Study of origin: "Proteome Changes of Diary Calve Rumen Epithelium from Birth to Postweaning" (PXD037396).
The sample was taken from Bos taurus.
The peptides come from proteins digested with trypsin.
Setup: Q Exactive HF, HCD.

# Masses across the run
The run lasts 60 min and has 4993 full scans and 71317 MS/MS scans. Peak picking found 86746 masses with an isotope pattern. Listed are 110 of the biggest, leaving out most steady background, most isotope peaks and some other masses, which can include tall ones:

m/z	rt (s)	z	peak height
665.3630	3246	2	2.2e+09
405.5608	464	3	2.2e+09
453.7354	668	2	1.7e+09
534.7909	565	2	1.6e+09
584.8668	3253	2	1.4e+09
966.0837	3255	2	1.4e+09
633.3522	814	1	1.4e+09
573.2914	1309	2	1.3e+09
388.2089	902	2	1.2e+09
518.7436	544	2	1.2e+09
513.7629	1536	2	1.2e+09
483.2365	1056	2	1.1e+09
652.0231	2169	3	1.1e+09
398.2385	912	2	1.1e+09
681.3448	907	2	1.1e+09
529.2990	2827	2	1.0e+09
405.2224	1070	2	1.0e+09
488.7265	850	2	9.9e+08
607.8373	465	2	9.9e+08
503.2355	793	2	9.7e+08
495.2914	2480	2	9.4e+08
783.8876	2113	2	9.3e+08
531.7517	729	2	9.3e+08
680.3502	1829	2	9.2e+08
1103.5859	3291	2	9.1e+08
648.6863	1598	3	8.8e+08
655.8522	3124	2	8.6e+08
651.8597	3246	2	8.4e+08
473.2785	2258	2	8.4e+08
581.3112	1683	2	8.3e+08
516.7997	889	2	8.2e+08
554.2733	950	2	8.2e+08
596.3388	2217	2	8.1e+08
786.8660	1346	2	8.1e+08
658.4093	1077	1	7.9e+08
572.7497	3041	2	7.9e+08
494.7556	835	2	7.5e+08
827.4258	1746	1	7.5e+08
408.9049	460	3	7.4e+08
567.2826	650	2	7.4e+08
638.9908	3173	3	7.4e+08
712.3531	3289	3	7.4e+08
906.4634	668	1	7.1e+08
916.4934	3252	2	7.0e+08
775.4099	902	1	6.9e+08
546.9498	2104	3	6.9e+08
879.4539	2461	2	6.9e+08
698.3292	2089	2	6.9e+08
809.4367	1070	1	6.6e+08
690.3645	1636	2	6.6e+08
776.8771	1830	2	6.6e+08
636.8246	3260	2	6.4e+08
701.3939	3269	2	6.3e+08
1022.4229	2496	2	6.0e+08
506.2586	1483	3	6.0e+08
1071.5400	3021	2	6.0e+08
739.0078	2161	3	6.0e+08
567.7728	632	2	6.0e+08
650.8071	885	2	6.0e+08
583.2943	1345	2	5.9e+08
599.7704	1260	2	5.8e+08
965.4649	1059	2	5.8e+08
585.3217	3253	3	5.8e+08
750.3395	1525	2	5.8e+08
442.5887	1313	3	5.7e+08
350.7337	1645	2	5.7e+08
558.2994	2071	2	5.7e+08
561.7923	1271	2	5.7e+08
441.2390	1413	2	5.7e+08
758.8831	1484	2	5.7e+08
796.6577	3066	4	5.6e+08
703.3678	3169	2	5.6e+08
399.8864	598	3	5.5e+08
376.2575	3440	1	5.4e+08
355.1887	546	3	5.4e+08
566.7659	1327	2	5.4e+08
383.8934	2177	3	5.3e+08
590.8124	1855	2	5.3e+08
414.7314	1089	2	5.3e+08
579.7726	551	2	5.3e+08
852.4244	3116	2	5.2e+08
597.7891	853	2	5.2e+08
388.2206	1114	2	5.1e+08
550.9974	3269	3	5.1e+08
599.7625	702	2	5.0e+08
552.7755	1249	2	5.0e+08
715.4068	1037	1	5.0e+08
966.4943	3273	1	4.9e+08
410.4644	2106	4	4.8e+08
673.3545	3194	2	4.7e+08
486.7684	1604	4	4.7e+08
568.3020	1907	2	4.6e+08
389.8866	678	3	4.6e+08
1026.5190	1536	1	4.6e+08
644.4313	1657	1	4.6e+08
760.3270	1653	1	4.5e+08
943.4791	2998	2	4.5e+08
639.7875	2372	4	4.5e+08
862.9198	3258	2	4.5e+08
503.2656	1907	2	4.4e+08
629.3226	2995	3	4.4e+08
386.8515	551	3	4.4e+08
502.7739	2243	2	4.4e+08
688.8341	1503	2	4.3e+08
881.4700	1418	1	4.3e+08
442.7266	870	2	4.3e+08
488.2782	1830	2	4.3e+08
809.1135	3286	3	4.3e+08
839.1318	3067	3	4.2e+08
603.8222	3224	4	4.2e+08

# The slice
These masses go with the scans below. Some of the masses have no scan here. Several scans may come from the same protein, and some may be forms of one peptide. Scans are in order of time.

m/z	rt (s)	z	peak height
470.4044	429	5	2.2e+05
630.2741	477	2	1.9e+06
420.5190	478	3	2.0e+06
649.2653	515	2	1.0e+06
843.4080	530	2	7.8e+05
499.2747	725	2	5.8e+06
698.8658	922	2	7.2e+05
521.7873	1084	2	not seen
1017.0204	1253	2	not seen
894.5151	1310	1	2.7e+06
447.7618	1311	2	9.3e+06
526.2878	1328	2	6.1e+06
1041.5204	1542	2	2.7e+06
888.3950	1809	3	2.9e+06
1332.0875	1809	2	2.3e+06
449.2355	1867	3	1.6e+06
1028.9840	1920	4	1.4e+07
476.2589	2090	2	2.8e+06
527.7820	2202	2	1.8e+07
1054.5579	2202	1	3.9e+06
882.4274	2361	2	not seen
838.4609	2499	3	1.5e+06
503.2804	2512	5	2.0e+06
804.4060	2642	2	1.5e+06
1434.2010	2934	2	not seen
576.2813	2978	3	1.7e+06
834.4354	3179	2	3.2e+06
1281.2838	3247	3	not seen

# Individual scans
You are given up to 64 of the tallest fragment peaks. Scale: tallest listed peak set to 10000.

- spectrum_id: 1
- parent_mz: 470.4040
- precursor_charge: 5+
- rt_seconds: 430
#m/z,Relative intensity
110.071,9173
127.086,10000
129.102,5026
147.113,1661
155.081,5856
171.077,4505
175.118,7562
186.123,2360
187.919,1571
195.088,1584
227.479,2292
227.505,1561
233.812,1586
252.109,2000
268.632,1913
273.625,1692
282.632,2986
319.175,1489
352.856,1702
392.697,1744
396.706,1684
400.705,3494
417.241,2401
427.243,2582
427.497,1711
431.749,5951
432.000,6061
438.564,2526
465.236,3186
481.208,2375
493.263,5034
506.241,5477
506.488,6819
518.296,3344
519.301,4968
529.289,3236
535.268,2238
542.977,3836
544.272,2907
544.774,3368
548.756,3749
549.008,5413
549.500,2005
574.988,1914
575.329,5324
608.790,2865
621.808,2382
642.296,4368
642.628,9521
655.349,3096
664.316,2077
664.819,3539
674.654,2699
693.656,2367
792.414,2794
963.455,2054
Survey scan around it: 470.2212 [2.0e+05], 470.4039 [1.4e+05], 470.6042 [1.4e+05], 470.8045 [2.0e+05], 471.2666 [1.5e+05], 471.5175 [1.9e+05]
Peak assignments:
110.07,H immonium
175.12,y1
544.77,y9^2+i
518.30,y4
465.24,y7^2
655.35,y5
544.27,y9^2
608.79,y10^2
792.41,y6
417.24,y3
481.21,b5
535.27,y9-18^2
664.32,y11-17^2
252.11,b3
396.71,y6^2
319.18,y5-18^2
Candidate: GGHQTM(ox)ESC(cam)QETGHHHTLER - secure

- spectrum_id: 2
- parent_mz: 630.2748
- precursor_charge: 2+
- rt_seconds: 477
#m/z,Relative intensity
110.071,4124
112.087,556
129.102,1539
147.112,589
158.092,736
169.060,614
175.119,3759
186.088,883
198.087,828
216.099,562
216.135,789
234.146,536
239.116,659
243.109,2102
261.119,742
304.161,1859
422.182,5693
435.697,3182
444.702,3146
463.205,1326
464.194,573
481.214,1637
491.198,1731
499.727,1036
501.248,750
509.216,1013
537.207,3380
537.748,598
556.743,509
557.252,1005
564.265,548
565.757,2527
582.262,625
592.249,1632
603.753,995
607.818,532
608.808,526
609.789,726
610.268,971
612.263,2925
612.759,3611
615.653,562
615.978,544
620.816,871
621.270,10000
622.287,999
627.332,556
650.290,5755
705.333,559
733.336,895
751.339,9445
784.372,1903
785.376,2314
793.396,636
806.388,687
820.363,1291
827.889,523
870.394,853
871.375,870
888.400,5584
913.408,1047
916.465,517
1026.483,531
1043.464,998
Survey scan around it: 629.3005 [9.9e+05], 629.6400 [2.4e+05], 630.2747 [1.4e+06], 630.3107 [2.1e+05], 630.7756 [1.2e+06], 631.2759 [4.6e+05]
Peak assignments:
621.27,p-18^2
751.34,y6
650.29,y5
422.18,y3
888.40,y7
110.07,H immonium
175.12,y1
537.21,y4
435.70,y7-18^2
444.70,y7^2
565.76,y10^2
243.11,int. GGQ
491.20,b5-18
481.21,a5
592.25,b6-18
463.21,b9^2
820.36,b8-18
499.73,y8-18^2
509.22,b5
733.34,y6-18
186.09,int. GQ
871.38,y7-17
870.39,y7-18
158.09,y1-17
239.12,int. HT
169.06,b2-18
216.10,a3
705.33,b7-18
112.09,R-17 immonium
556.74,y10-18^2
Candidate: EGGQHTLDSC(cam)R - secure

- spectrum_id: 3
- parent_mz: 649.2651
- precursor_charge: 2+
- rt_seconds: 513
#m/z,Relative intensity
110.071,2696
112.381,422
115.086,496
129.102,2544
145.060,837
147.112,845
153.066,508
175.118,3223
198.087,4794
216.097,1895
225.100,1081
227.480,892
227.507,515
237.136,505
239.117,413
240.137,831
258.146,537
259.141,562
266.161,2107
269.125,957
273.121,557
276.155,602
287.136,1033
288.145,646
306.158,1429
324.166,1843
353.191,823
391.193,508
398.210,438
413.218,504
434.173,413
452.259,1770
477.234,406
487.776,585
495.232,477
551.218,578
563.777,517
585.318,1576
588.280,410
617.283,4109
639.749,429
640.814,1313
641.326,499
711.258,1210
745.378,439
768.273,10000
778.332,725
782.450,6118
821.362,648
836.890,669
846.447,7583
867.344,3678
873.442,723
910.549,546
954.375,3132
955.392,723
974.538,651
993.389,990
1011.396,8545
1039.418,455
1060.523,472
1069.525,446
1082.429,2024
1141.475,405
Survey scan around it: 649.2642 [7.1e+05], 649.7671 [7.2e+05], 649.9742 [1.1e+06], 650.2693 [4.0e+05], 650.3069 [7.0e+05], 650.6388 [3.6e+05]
Peak assignments:
768.27,y6
1011.40,y9
198.09,b3-18
867.34,y7
175.12,y1
954.38,y8
1082.43,y10
216.10,b3
711.26,y5
287.14,b4
993.39,y9-18
269.13,b4-18
145.06,b2
551.22,y4
259.14,a4
391.19,y3
434.17,y7^2
Candidate: GSAAGSVGC(cam)C(cam)SER - secure

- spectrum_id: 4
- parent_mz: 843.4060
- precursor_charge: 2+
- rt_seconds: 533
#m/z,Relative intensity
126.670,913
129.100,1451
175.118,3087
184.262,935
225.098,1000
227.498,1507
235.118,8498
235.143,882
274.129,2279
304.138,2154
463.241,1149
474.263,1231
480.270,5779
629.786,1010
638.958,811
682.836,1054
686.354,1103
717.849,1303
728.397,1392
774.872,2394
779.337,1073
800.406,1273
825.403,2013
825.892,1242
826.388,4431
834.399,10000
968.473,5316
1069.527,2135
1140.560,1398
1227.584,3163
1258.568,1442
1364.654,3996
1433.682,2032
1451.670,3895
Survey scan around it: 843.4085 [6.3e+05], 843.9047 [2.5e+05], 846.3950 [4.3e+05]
Peak assignments:
834.40,p-18^2
235.12,b2
968.47,y10
1364.65,y14
1451.67,y15
1227.58,y13
175.12,y1
774.87,y16^2
304.14,b3-18
1069.53,y11
1433.68,y15-18
1140.56,y12
474.26,y4
682.84,y14^2
225.10,int. SH
Candidate: HPSHSATPAGPGDEVAR - secure

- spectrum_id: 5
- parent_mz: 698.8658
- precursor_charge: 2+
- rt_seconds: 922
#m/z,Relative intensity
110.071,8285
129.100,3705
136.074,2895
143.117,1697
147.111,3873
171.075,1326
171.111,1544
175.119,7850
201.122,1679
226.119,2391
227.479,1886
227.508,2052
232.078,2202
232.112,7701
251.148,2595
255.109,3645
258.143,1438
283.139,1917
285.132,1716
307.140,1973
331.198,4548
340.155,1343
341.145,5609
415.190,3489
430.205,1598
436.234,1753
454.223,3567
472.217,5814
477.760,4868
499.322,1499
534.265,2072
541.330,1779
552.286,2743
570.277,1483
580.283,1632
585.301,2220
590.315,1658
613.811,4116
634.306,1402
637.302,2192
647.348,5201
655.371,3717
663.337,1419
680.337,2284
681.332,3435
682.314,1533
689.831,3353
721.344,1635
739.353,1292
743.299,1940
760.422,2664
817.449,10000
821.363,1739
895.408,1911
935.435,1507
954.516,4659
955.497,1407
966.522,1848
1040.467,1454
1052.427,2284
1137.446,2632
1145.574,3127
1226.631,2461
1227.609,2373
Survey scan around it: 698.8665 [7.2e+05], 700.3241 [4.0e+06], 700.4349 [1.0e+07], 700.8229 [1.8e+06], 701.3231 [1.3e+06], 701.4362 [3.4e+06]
Peak assignments:
817.45,y9
110.07,H immonium
175.12,y1
647.35,y7
477.76,y10^2
954.52,y10
613.81,y14^2
552.29,a7
760.42,y8
1226.63,y14
585.30,y13^2
637.30,b8
143.12,a2
590.32,y6
580.28,b7
171.11,b2
258.14,int. LGS
663.34,y15^2
Candidate: AVGGSAHGIGGTLGSR - secure

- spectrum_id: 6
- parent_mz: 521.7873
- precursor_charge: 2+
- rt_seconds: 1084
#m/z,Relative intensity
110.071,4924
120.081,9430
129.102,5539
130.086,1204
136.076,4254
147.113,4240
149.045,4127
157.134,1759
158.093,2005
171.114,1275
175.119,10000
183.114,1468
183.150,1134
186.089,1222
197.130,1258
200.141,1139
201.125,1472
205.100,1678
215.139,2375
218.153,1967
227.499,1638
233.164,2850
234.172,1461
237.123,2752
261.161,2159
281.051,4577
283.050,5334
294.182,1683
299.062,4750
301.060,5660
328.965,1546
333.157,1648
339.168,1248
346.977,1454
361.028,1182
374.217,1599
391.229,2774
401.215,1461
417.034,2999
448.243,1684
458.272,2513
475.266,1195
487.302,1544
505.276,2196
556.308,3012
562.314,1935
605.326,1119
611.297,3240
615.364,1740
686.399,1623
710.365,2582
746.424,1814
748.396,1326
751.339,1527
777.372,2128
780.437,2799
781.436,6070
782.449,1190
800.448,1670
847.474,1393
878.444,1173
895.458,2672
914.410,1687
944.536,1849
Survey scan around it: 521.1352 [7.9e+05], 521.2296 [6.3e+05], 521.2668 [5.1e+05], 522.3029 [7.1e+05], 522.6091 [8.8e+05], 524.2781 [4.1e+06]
Peak assignments:
175.12,y1
215.14,a2
158.09,y1-17
615.36,y6
800.45,y8
686.40,y7
374.22,y4
487.30,y5
339.17,b3-18
Candidate: ELNAQIAAGR - probable

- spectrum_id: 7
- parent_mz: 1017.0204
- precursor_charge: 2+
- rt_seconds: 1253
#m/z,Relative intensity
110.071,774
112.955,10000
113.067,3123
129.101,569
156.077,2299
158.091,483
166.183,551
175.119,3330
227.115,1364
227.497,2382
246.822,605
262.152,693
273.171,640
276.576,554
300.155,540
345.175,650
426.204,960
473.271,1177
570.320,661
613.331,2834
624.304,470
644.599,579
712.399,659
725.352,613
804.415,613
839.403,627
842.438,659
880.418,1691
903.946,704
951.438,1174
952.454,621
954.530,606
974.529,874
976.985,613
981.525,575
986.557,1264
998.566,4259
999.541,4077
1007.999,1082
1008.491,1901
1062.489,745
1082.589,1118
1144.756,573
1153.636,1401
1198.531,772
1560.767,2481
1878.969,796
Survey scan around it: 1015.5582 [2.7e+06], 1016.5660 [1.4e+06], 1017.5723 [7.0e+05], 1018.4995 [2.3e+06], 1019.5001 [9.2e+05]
Peak assignments:
1560.77,y15
156.08,y1
1008.49,p-17^2
880.42,y8
1153.64,b11
227.12,y2
473.27,b4
951.44,y9
1082.59,b10
1008.00,p-18^2
426.20,y4
110.07,H immonium
1062.49,y10-17
570.32,b5
712.40,b7
345.18,b3
804.42,b15^2
954.53,b9
300.16,int. EVA
Candidate: KTDKPAAELQAPEEVAQAH - secure

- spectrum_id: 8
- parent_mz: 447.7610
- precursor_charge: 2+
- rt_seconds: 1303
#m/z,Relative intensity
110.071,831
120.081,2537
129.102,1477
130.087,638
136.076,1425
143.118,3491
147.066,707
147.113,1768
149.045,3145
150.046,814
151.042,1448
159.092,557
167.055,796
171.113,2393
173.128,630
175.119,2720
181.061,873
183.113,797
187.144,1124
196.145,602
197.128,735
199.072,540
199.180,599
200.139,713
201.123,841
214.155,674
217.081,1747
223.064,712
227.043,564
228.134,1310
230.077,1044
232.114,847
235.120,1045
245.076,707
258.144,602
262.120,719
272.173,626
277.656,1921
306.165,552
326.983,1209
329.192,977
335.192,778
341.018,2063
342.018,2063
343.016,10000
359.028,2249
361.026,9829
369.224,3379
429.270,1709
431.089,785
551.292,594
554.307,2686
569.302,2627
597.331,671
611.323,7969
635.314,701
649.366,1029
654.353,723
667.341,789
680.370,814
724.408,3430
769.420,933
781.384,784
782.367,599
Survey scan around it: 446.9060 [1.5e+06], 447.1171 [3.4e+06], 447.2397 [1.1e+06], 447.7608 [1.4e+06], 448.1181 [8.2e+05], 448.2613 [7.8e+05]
Peak assignments:
611.32,y6
143.12,a2
724.41,y7
175.12,y1
554.31,y5
171.11,b2
277.66,y5^2
329.19,y3
272.17,y2
306.17,y6^2
Candidate: GLLGPQGPR - secure
Likely interfering peptide: GAVDGGLSIPHSTK [z=3] - y1 147.11, b3 228.13, y3 335.19, y5 569.30, y7 769.42

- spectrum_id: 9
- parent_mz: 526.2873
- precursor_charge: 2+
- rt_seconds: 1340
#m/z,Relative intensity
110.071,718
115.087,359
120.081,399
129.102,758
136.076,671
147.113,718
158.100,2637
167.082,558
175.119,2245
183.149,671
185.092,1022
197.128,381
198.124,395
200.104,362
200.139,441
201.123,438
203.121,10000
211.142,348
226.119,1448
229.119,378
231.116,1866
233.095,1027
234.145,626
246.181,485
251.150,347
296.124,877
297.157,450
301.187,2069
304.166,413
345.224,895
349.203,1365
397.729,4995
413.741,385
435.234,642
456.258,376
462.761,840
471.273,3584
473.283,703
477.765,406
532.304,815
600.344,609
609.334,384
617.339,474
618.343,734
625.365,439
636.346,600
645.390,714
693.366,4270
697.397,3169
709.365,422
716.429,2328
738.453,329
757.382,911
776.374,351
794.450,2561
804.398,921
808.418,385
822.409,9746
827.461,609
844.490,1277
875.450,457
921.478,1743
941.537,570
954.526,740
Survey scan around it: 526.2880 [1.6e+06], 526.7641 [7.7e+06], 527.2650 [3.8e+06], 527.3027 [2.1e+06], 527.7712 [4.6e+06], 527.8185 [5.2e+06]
Peak assignments:
397.73,y7^2
697.40,y6
794.45,y7
349.20,y6^2
129.10,y1-18
147.11,y1
Candidate: KEPLPENPK - outside chance

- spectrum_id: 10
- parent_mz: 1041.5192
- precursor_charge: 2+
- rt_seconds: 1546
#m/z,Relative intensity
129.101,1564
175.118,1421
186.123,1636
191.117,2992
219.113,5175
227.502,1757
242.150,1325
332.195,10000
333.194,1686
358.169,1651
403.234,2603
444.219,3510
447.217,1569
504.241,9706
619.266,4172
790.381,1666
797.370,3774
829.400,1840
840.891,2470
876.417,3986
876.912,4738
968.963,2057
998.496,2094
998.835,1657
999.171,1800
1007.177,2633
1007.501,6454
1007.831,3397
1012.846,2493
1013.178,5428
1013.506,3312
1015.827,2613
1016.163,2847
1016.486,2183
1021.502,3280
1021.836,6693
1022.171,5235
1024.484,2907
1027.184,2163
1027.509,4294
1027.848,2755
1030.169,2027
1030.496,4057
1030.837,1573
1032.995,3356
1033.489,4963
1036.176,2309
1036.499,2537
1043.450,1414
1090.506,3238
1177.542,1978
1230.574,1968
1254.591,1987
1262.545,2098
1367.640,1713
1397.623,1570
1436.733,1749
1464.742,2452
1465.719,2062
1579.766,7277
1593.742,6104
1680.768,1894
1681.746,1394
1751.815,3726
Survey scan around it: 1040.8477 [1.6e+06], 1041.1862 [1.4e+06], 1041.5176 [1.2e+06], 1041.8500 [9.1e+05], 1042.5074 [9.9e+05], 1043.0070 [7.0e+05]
Peak assignments:
332.20,b3
504.24,y5
219.11,b2
1033.49,p-17^2+i
1033.00,p-17^2
191.12,a2
403.23,b4
1464.74,b13
447.22,y4
Candidate: AFLASPEHMNRPINGNGKQ(deam) - outside chance; else AFLASPEHMNRPINGN(deam)GKQ - outside chance

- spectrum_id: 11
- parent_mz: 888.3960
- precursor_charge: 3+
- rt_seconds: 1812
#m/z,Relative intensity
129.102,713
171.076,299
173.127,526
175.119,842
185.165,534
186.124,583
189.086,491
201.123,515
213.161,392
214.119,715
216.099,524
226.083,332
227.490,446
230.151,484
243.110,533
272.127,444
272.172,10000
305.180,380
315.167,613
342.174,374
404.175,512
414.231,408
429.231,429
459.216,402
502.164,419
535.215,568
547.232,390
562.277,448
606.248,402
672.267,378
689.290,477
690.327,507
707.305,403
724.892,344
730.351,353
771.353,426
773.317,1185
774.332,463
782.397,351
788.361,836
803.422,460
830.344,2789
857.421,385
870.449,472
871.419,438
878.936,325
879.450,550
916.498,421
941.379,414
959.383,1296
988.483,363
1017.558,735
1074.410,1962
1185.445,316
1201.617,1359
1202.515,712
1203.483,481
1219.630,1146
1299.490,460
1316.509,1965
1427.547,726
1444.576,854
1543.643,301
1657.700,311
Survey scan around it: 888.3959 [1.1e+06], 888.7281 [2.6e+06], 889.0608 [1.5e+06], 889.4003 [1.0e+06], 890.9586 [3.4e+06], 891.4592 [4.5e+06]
Peak assignments:
272.17,y2
830.34,y7
1316.51,y11
1074.41,y9
959.38,y8
773.32,y6
1444.58,y12
175.12,y1
788.36,b8-18
1427.55,y12-17
214.12,int. VN
315.17,int. TVN
186.12,int. VN-28
535.22,b5
243.11,int. QN
173.13,int. TV-28
216.10,int. TN
201.12,int. TV
404.18,b4
189.09,b2
689.29,b7-18
1299.49,y11-17
272.13,b3-18
941.38,y8-18
414.23,int. VTVN
707.31,b7
606.25,b6
547.23,y4
342.17,int. NVQ
988.48,b10-18
1185.45,y10-17
1657.70,y14
1543.64,y13
171.08,b2-18
Candidate: STTNMATVTVNVQNQDEGPEC(cam)DPR - secure

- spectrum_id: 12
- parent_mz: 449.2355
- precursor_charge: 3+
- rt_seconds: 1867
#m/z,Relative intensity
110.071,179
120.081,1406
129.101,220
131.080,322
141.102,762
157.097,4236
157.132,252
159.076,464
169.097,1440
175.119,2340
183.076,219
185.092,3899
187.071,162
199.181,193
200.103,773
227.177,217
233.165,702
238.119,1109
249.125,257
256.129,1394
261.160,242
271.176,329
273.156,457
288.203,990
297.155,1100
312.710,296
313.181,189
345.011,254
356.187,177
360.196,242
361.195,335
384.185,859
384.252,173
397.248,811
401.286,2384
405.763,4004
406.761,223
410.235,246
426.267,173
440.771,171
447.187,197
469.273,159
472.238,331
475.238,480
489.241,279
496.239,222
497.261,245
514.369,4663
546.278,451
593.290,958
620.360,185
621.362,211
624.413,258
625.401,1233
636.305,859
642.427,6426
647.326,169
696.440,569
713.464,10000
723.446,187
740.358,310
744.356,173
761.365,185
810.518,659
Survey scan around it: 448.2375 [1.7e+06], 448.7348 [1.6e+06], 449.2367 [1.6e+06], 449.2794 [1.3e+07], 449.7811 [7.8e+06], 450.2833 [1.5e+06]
Peak assignments:
175.12,y1
475.24,y3
546.28,y4
361.20,y2
472.24,b4
761.37,y6
744.36,y6-17
647.33,y5
Candidate: DKDLINTANWR - probable
Likely interfering peptide: SPAQILLR [z=2] - b2 185.09, b3 256.13, y2 288.20, b4 384.19, y3 401.29, y4 514.37, y5 642.43, y6 713.46, y7 810.52

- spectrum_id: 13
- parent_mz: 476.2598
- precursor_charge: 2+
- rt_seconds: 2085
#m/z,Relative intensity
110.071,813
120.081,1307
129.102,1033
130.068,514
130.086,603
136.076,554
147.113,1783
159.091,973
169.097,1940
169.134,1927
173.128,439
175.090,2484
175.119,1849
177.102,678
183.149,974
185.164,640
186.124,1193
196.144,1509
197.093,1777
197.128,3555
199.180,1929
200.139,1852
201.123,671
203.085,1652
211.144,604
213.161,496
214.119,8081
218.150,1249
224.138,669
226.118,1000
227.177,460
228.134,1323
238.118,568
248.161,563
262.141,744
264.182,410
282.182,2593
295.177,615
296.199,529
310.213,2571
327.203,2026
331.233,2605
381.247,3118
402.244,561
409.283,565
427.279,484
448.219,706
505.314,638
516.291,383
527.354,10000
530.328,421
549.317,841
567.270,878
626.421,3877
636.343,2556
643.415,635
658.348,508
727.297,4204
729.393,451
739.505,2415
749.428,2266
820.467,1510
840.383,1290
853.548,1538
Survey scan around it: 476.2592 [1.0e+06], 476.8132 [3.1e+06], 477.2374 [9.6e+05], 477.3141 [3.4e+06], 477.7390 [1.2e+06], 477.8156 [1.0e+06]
Peak assignments:
636.34,y5
175.09,a2
749.43,y6
175.12,y1
203.09,b2
820.47,y7
120.08,F immonium
549.32,y4
402.24,y3
Candidate: MALSFVQR - secure

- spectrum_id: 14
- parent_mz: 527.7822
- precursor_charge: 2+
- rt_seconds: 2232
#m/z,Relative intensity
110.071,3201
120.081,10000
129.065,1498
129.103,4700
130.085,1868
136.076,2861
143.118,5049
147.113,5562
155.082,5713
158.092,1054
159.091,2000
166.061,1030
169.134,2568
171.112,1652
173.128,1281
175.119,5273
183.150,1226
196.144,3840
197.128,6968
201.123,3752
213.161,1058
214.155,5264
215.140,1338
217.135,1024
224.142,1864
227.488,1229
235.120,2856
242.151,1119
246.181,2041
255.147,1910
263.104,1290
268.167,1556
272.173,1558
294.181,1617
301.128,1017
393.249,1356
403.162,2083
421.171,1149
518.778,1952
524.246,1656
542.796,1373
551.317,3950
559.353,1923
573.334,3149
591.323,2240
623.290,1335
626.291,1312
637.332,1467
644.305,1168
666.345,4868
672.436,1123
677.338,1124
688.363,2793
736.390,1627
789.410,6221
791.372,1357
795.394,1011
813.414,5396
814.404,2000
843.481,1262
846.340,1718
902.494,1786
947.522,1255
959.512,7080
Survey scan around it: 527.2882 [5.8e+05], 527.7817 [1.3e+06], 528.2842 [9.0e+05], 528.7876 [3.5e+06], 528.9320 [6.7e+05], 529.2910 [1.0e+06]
Peak assignments:
120.08,F immonium
147.11,y1
813.41,y7
214.16,a2
666.35,y6
129.10,y1-18
551.32,y5
246.18,y2
518.78,p-18^2
130.09,y1-17
224.14,b2-18
791.37,b7-18
393.25,y3
644.31,b6-18
421.17,int. FN(deam)GT
242.15,b2
795.39,y7-18
Candidate: QIFN(deam)GTFVK - secure

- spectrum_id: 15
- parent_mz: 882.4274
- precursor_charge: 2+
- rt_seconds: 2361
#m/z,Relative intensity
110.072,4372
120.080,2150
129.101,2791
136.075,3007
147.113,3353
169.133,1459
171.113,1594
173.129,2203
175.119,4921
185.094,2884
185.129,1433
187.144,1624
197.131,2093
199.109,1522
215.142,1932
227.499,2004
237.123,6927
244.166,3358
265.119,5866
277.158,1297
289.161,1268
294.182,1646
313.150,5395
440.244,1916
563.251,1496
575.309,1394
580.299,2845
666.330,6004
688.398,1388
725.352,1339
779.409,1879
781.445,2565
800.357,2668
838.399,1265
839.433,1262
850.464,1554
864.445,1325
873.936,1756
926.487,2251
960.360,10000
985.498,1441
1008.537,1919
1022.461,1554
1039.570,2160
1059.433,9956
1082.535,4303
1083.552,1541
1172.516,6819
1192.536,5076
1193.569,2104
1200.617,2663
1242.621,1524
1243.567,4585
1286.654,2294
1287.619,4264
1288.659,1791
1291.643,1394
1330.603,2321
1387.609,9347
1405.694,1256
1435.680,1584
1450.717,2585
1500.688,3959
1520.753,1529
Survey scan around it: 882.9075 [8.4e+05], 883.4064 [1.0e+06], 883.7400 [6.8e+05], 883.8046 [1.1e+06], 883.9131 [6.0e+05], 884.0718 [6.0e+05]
Peak assignments:
175.12,y1
110.07,H immonium
136.08,Y immonium
580.30,y6
120.08,F immonium
1008.54,y10
1242.62,y12
289.16,y3
1405.69,y13
Candidate: SGDVYSFSVLEPHGGGR - probable
Likely interfering peptide: TYLGSALVC(cam)TC(cam)YGGSR [z=2] - b2 265.12, y9 1059.43, y10 1172.52, y11 1243.57, y13 1387.61

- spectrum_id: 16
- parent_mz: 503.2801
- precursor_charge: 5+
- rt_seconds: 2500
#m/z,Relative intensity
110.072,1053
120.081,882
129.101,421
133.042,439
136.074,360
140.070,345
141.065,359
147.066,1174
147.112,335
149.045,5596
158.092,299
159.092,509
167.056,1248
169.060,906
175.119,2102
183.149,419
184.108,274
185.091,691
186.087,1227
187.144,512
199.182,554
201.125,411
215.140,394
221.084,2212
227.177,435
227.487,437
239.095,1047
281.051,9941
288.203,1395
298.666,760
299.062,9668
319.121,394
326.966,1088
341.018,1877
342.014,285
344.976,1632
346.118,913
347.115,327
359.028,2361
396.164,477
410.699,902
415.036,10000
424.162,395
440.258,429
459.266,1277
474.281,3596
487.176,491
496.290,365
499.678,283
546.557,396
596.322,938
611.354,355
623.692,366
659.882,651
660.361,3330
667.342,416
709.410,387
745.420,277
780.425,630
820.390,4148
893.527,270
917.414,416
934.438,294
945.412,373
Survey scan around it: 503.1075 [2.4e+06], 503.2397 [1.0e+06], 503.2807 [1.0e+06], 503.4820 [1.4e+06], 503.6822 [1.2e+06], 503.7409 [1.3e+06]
Peak assignments:
175.12,y1
459.27,y4
110.07,H immonium
596.32,y5
298.67,y5^2
659.88,y12^2
440.26,y12^3
709.41,y6
611.35,y11^2
158.09,y1-17
499.68,p-18^5
893.53,y8
Candidate: QTTSNLGHLNKPSIQALIHGLNR - probable
Likely interfering peptide: ANC(cam)WWLR [z=2] - b2 186.09, y2 288.20, b3 346.12, y3 474.28, y4 660.36, y5 820.39, y6 934.44

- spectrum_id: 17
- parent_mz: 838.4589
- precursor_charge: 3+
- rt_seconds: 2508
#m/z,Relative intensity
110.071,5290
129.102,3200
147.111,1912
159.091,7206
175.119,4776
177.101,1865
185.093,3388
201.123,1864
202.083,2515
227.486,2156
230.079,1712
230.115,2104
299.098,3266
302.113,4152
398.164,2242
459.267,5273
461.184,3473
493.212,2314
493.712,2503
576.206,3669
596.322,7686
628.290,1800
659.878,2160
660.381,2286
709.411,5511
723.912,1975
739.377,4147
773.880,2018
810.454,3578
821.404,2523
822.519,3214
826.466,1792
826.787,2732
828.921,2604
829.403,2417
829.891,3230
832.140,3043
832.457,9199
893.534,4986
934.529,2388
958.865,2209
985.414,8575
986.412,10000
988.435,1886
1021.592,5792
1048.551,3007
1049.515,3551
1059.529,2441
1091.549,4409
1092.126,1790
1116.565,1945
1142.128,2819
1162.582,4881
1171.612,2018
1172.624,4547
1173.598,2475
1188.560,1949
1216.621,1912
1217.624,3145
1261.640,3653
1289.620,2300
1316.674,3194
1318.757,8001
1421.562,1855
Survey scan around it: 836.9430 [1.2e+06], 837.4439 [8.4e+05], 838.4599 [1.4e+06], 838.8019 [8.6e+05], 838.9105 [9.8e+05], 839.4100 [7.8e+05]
Peak assignments:
832.46,p-17^3
1318.76,y12
596.32,y5
1021.59,y9
709.41,y6
110.07,H immonium
459.27,y4
893.53,y8
175.12,y1
1049.52,b10-17
832.14,p-18^3
1142.13,y21^2
821.40,b8-18
934.53,y17^2
660.38,y12^2+i
659.88,y12^2
230.12,b2
628.29,b6-17
Candidate: QTTSNLGHLNKPSIQALIHGLNR at M+1 - favoured; else QTTSN(deam)LGHLNKPSIQALIHGLNR - outside chance

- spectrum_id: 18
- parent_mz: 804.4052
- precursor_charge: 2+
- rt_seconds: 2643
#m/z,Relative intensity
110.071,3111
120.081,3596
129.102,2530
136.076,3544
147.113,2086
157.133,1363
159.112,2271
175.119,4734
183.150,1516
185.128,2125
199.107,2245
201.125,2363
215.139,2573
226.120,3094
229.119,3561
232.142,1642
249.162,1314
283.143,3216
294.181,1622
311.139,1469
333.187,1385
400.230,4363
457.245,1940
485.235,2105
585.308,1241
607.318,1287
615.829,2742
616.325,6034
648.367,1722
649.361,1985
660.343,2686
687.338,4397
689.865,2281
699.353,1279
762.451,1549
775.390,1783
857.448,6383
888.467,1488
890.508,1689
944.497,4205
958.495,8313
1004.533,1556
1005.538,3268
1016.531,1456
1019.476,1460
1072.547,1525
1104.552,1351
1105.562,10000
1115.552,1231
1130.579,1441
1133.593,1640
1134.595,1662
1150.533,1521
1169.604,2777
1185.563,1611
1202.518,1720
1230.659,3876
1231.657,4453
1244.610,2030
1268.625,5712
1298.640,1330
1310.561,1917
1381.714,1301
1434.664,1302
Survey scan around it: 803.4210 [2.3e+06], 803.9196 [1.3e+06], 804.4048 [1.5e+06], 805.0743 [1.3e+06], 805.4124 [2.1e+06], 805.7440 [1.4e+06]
Peak assignments:
1105.56,y11
958.50,y10
857.45,y9
1268.63,y12
175.12,y1
687.34,y7
400.23,y4
120.08,F immonium
136.08,Y immonium
226.12,int. PGA
199.11,a2
485.24,b4-18
1381.71,y13
Candidate: EPIYFTGLASEPGAR - secure

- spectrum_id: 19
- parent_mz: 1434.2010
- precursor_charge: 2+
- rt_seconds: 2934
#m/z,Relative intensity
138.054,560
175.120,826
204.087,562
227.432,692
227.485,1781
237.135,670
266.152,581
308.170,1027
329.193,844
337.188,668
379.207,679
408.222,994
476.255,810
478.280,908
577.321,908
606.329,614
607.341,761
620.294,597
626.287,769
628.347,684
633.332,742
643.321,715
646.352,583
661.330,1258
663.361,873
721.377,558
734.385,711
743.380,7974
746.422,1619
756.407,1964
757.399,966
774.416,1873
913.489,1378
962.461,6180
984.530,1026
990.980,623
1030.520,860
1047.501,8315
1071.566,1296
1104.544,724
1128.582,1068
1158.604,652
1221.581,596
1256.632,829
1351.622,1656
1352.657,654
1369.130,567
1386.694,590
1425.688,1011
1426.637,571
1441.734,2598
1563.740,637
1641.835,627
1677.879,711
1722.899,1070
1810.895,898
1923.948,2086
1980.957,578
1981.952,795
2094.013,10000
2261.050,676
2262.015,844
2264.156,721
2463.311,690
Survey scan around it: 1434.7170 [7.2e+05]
Peak assignments:
2094.01,y22
1047.50,y22^2
743.38,y7
962.46,y20^2
1923.95,y20
756.41,b8-18
774.42,b8
746.42,a8
913.49,y9
1071.57,y11
661.33,b7
1128.58,y12
984.53,y10
1425.69,b15
757.40,b8-17
1810.90,y19
329.19,y3
1256.63,y13
175.12,y1
476.26,b5
1981.95,y21+i
643.32,b7-18
990.98,y21^2
1980.96,y21
Candidate: GFTGLQGLP(ox)GP(ox)P(ox)GPTGEQGSAGIP(ox)GPFGPR - uncertain; else GFTGLQGLP(ox)GPP(ox)GP(ox)TGEQGSAGIP(ox)GPFGPR - outside chance

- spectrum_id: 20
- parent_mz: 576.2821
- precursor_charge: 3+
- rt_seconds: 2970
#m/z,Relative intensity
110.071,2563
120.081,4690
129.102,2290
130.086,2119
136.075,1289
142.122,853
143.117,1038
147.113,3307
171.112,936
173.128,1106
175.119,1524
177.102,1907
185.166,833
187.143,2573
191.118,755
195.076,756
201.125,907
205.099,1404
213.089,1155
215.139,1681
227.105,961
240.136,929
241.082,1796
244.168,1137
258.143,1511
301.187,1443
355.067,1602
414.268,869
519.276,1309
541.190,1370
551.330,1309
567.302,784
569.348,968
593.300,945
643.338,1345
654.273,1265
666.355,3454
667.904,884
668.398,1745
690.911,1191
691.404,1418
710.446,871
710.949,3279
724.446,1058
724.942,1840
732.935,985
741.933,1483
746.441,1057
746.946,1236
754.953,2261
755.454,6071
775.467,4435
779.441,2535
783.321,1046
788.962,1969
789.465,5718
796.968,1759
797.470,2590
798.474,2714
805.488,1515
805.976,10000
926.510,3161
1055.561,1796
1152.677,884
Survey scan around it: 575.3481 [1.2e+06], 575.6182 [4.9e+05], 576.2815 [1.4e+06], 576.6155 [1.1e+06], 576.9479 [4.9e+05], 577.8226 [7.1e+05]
Peak assignments:
120.08,F immonium
666.36,y6
147.11,y1
926.51,y8
110.07,H immonium
779.44,y7
129.10,y1-18
130.09,y1-17
241.08,b2-17
1055.56,y9
301.19,y3
541.19,b5-18
519.28,y9-18^2
551.33,y5
654.27,b6-18
244.17,y2
783.32,b7-18
414.27,y4
Candidate: QEEDGLEFLDHLGPK - secure

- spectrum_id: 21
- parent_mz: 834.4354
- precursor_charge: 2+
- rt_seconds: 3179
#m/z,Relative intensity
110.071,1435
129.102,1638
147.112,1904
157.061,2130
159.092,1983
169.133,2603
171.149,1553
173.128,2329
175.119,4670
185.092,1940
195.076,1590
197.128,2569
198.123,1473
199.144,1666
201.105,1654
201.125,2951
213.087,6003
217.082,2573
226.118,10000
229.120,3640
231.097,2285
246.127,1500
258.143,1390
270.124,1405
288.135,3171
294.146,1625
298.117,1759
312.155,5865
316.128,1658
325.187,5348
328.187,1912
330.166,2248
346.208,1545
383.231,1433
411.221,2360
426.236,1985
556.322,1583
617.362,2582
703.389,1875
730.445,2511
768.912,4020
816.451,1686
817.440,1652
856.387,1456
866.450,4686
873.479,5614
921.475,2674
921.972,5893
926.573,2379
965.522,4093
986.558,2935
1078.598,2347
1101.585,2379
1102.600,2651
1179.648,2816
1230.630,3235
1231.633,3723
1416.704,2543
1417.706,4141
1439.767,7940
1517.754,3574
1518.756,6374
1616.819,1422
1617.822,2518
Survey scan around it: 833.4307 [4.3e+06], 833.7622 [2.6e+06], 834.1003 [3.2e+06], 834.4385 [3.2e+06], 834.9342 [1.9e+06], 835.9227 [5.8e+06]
Peak assignments:
1439.77,y12
866.45,y7
175.12,y1
965.52,y8
768.91,y13^2
1179.65,y10
1078.60,y9
703.39,y6
201.11,a2
556.32,y5
Candidate: MPPYTIVYFPVQGR - secure

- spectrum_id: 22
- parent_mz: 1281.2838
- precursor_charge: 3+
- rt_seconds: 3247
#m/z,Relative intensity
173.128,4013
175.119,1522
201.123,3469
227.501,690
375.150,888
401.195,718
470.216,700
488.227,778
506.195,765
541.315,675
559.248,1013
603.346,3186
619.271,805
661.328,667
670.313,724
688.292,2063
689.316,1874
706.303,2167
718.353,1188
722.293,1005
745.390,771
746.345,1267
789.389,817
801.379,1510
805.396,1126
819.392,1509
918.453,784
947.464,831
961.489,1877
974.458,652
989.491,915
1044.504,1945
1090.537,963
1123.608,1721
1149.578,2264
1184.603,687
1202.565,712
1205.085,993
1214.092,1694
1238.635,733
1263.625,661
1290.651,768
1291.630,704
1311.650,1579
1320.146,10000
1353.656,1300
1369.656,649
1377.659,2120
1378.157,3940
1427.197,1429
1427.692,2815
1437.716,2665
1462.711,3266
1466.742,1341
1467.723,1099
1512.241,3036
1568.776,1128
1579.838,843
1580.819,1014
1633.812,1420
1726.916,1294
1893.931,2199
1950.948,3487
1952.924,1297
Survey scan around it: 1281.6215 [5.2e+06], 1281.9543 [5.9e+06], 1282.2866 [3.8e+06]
Peak assignments:
1320.15,b25^2
173.13,a2
1378.16,y25^2+i
1950.95,y18
201.12,b2
1462.71,y27^2
603.35,y5
1512.24,y28^2
1427.69,y26^2+i
1437.72,y13
1149.58,y21^2
1893.93,y17
706.30,b7
1377.66,y25^2
688.29,b7-18
1044.50,y19^2
961.49,y9
1214.09,y22^2
175.12,y1
801.38,b8-18
819.39,b8
1427.20,y26^2
1568.78,y29^2
805.40,y7
559.25,b6-18
1205.09,y22-18^2
1090.54,y10
989.49,b10
375.15,int. SSAE
947.46,y17^2
918.45,b9
488.23,b5-18
1290.65,y12
Candidate: TVMSSAEIVAVDPDEPIHGPPFDFSLEGVSDSEVLR - secure

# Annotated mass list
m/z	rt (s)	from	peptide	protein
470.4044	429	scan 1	GGHQTM(ox)ESC(cam)QETGHHHTLER	a variant or close relative of DSC2
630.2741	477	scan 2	EGGQHTLDSC(cam)R	DSC2
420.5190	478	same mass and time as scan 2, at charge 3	EGGQHTLDSC(cam)R	DSC2
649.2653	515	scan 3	GSAAGSVGC(cam)C(cam)SER	DSC2
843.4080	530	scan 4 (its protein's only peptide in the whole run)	HPSHSATPAGPGDEVAR	ARFIP2 (rests on one peptide)
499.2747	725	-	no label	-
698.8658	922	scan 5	AVGGSAHGIGGTLGSR	DSC2
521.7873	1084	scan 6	ELNAQIAAGR	ABCF3
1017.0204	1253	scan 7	KTDKPAAELQAPEEVAQAH	PLPBP
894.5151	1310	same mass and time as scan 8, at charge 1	GLLGPQGPR	COL5A2
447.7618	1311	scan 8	GLLGPQGPR	COL5A2
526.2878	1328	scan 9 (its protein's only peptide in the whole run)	KEPLPENPK (only a guess)	FNDC1, if the peptide is right (rests on one peptide)
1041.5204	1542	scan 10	AFLASPEHMNRPINGNGKQ(deam) (only a guess)	GSTP1, if the peptide is right
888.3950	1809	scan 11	STTNMATVTVNVQNQDEGPEC(cam)DPR	DSC2
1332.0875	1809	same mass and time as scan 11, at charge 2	STTNMATVTVNVQNQDEGPEC(cam)DPR	DSC2
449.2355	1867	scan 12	DKDLINTANWR	DSC2 (or a close relative)
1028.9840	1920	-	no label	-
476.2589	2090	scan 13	MALSFVQR	GPS1
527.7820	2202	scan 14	QIFN(deam)GTFVK	RPL7
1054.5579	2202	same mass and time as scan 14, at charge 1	QIFN(deam)GTFVK	RPL7
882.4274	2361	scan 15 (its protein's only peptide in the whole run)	SGDVYSFSVLEPHGGGR	WDR4 (rests on one peptide)
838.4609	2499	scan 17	QTTSNLGHLNKPSIQALIHGLNR at M+1 (uncertain)	PSMD14, if the peptide is right
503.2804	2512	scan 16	QTTSNLGHLNKPSIQALIHGLNR	PSMD14
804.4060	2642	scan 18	EPIYFTGLASEPGAR	SORT1
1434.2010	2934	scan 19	GFTGLQGLP(ox)GP(ox)P(ox)GPTGEQGSAGIP(ox)GPFGPR (only a guess)	COL5A2, if the peptide is right
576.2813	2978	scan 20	QEEDGLEFLDHLGPK	DSC2
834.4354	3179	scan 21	MPPYTIVYFPVQGR	GSTP1
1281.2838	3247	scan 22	TVMSSAEIVAVDPDEPIHGPPFDFSLEGVSDSEVLR	DSC2

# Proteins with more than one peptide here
- Scans 1, 2, 3, 5, 11, 12, 20 and 22: 8 peptides of Desmocollin-2 (DSC2, P33545) or of its close relatives.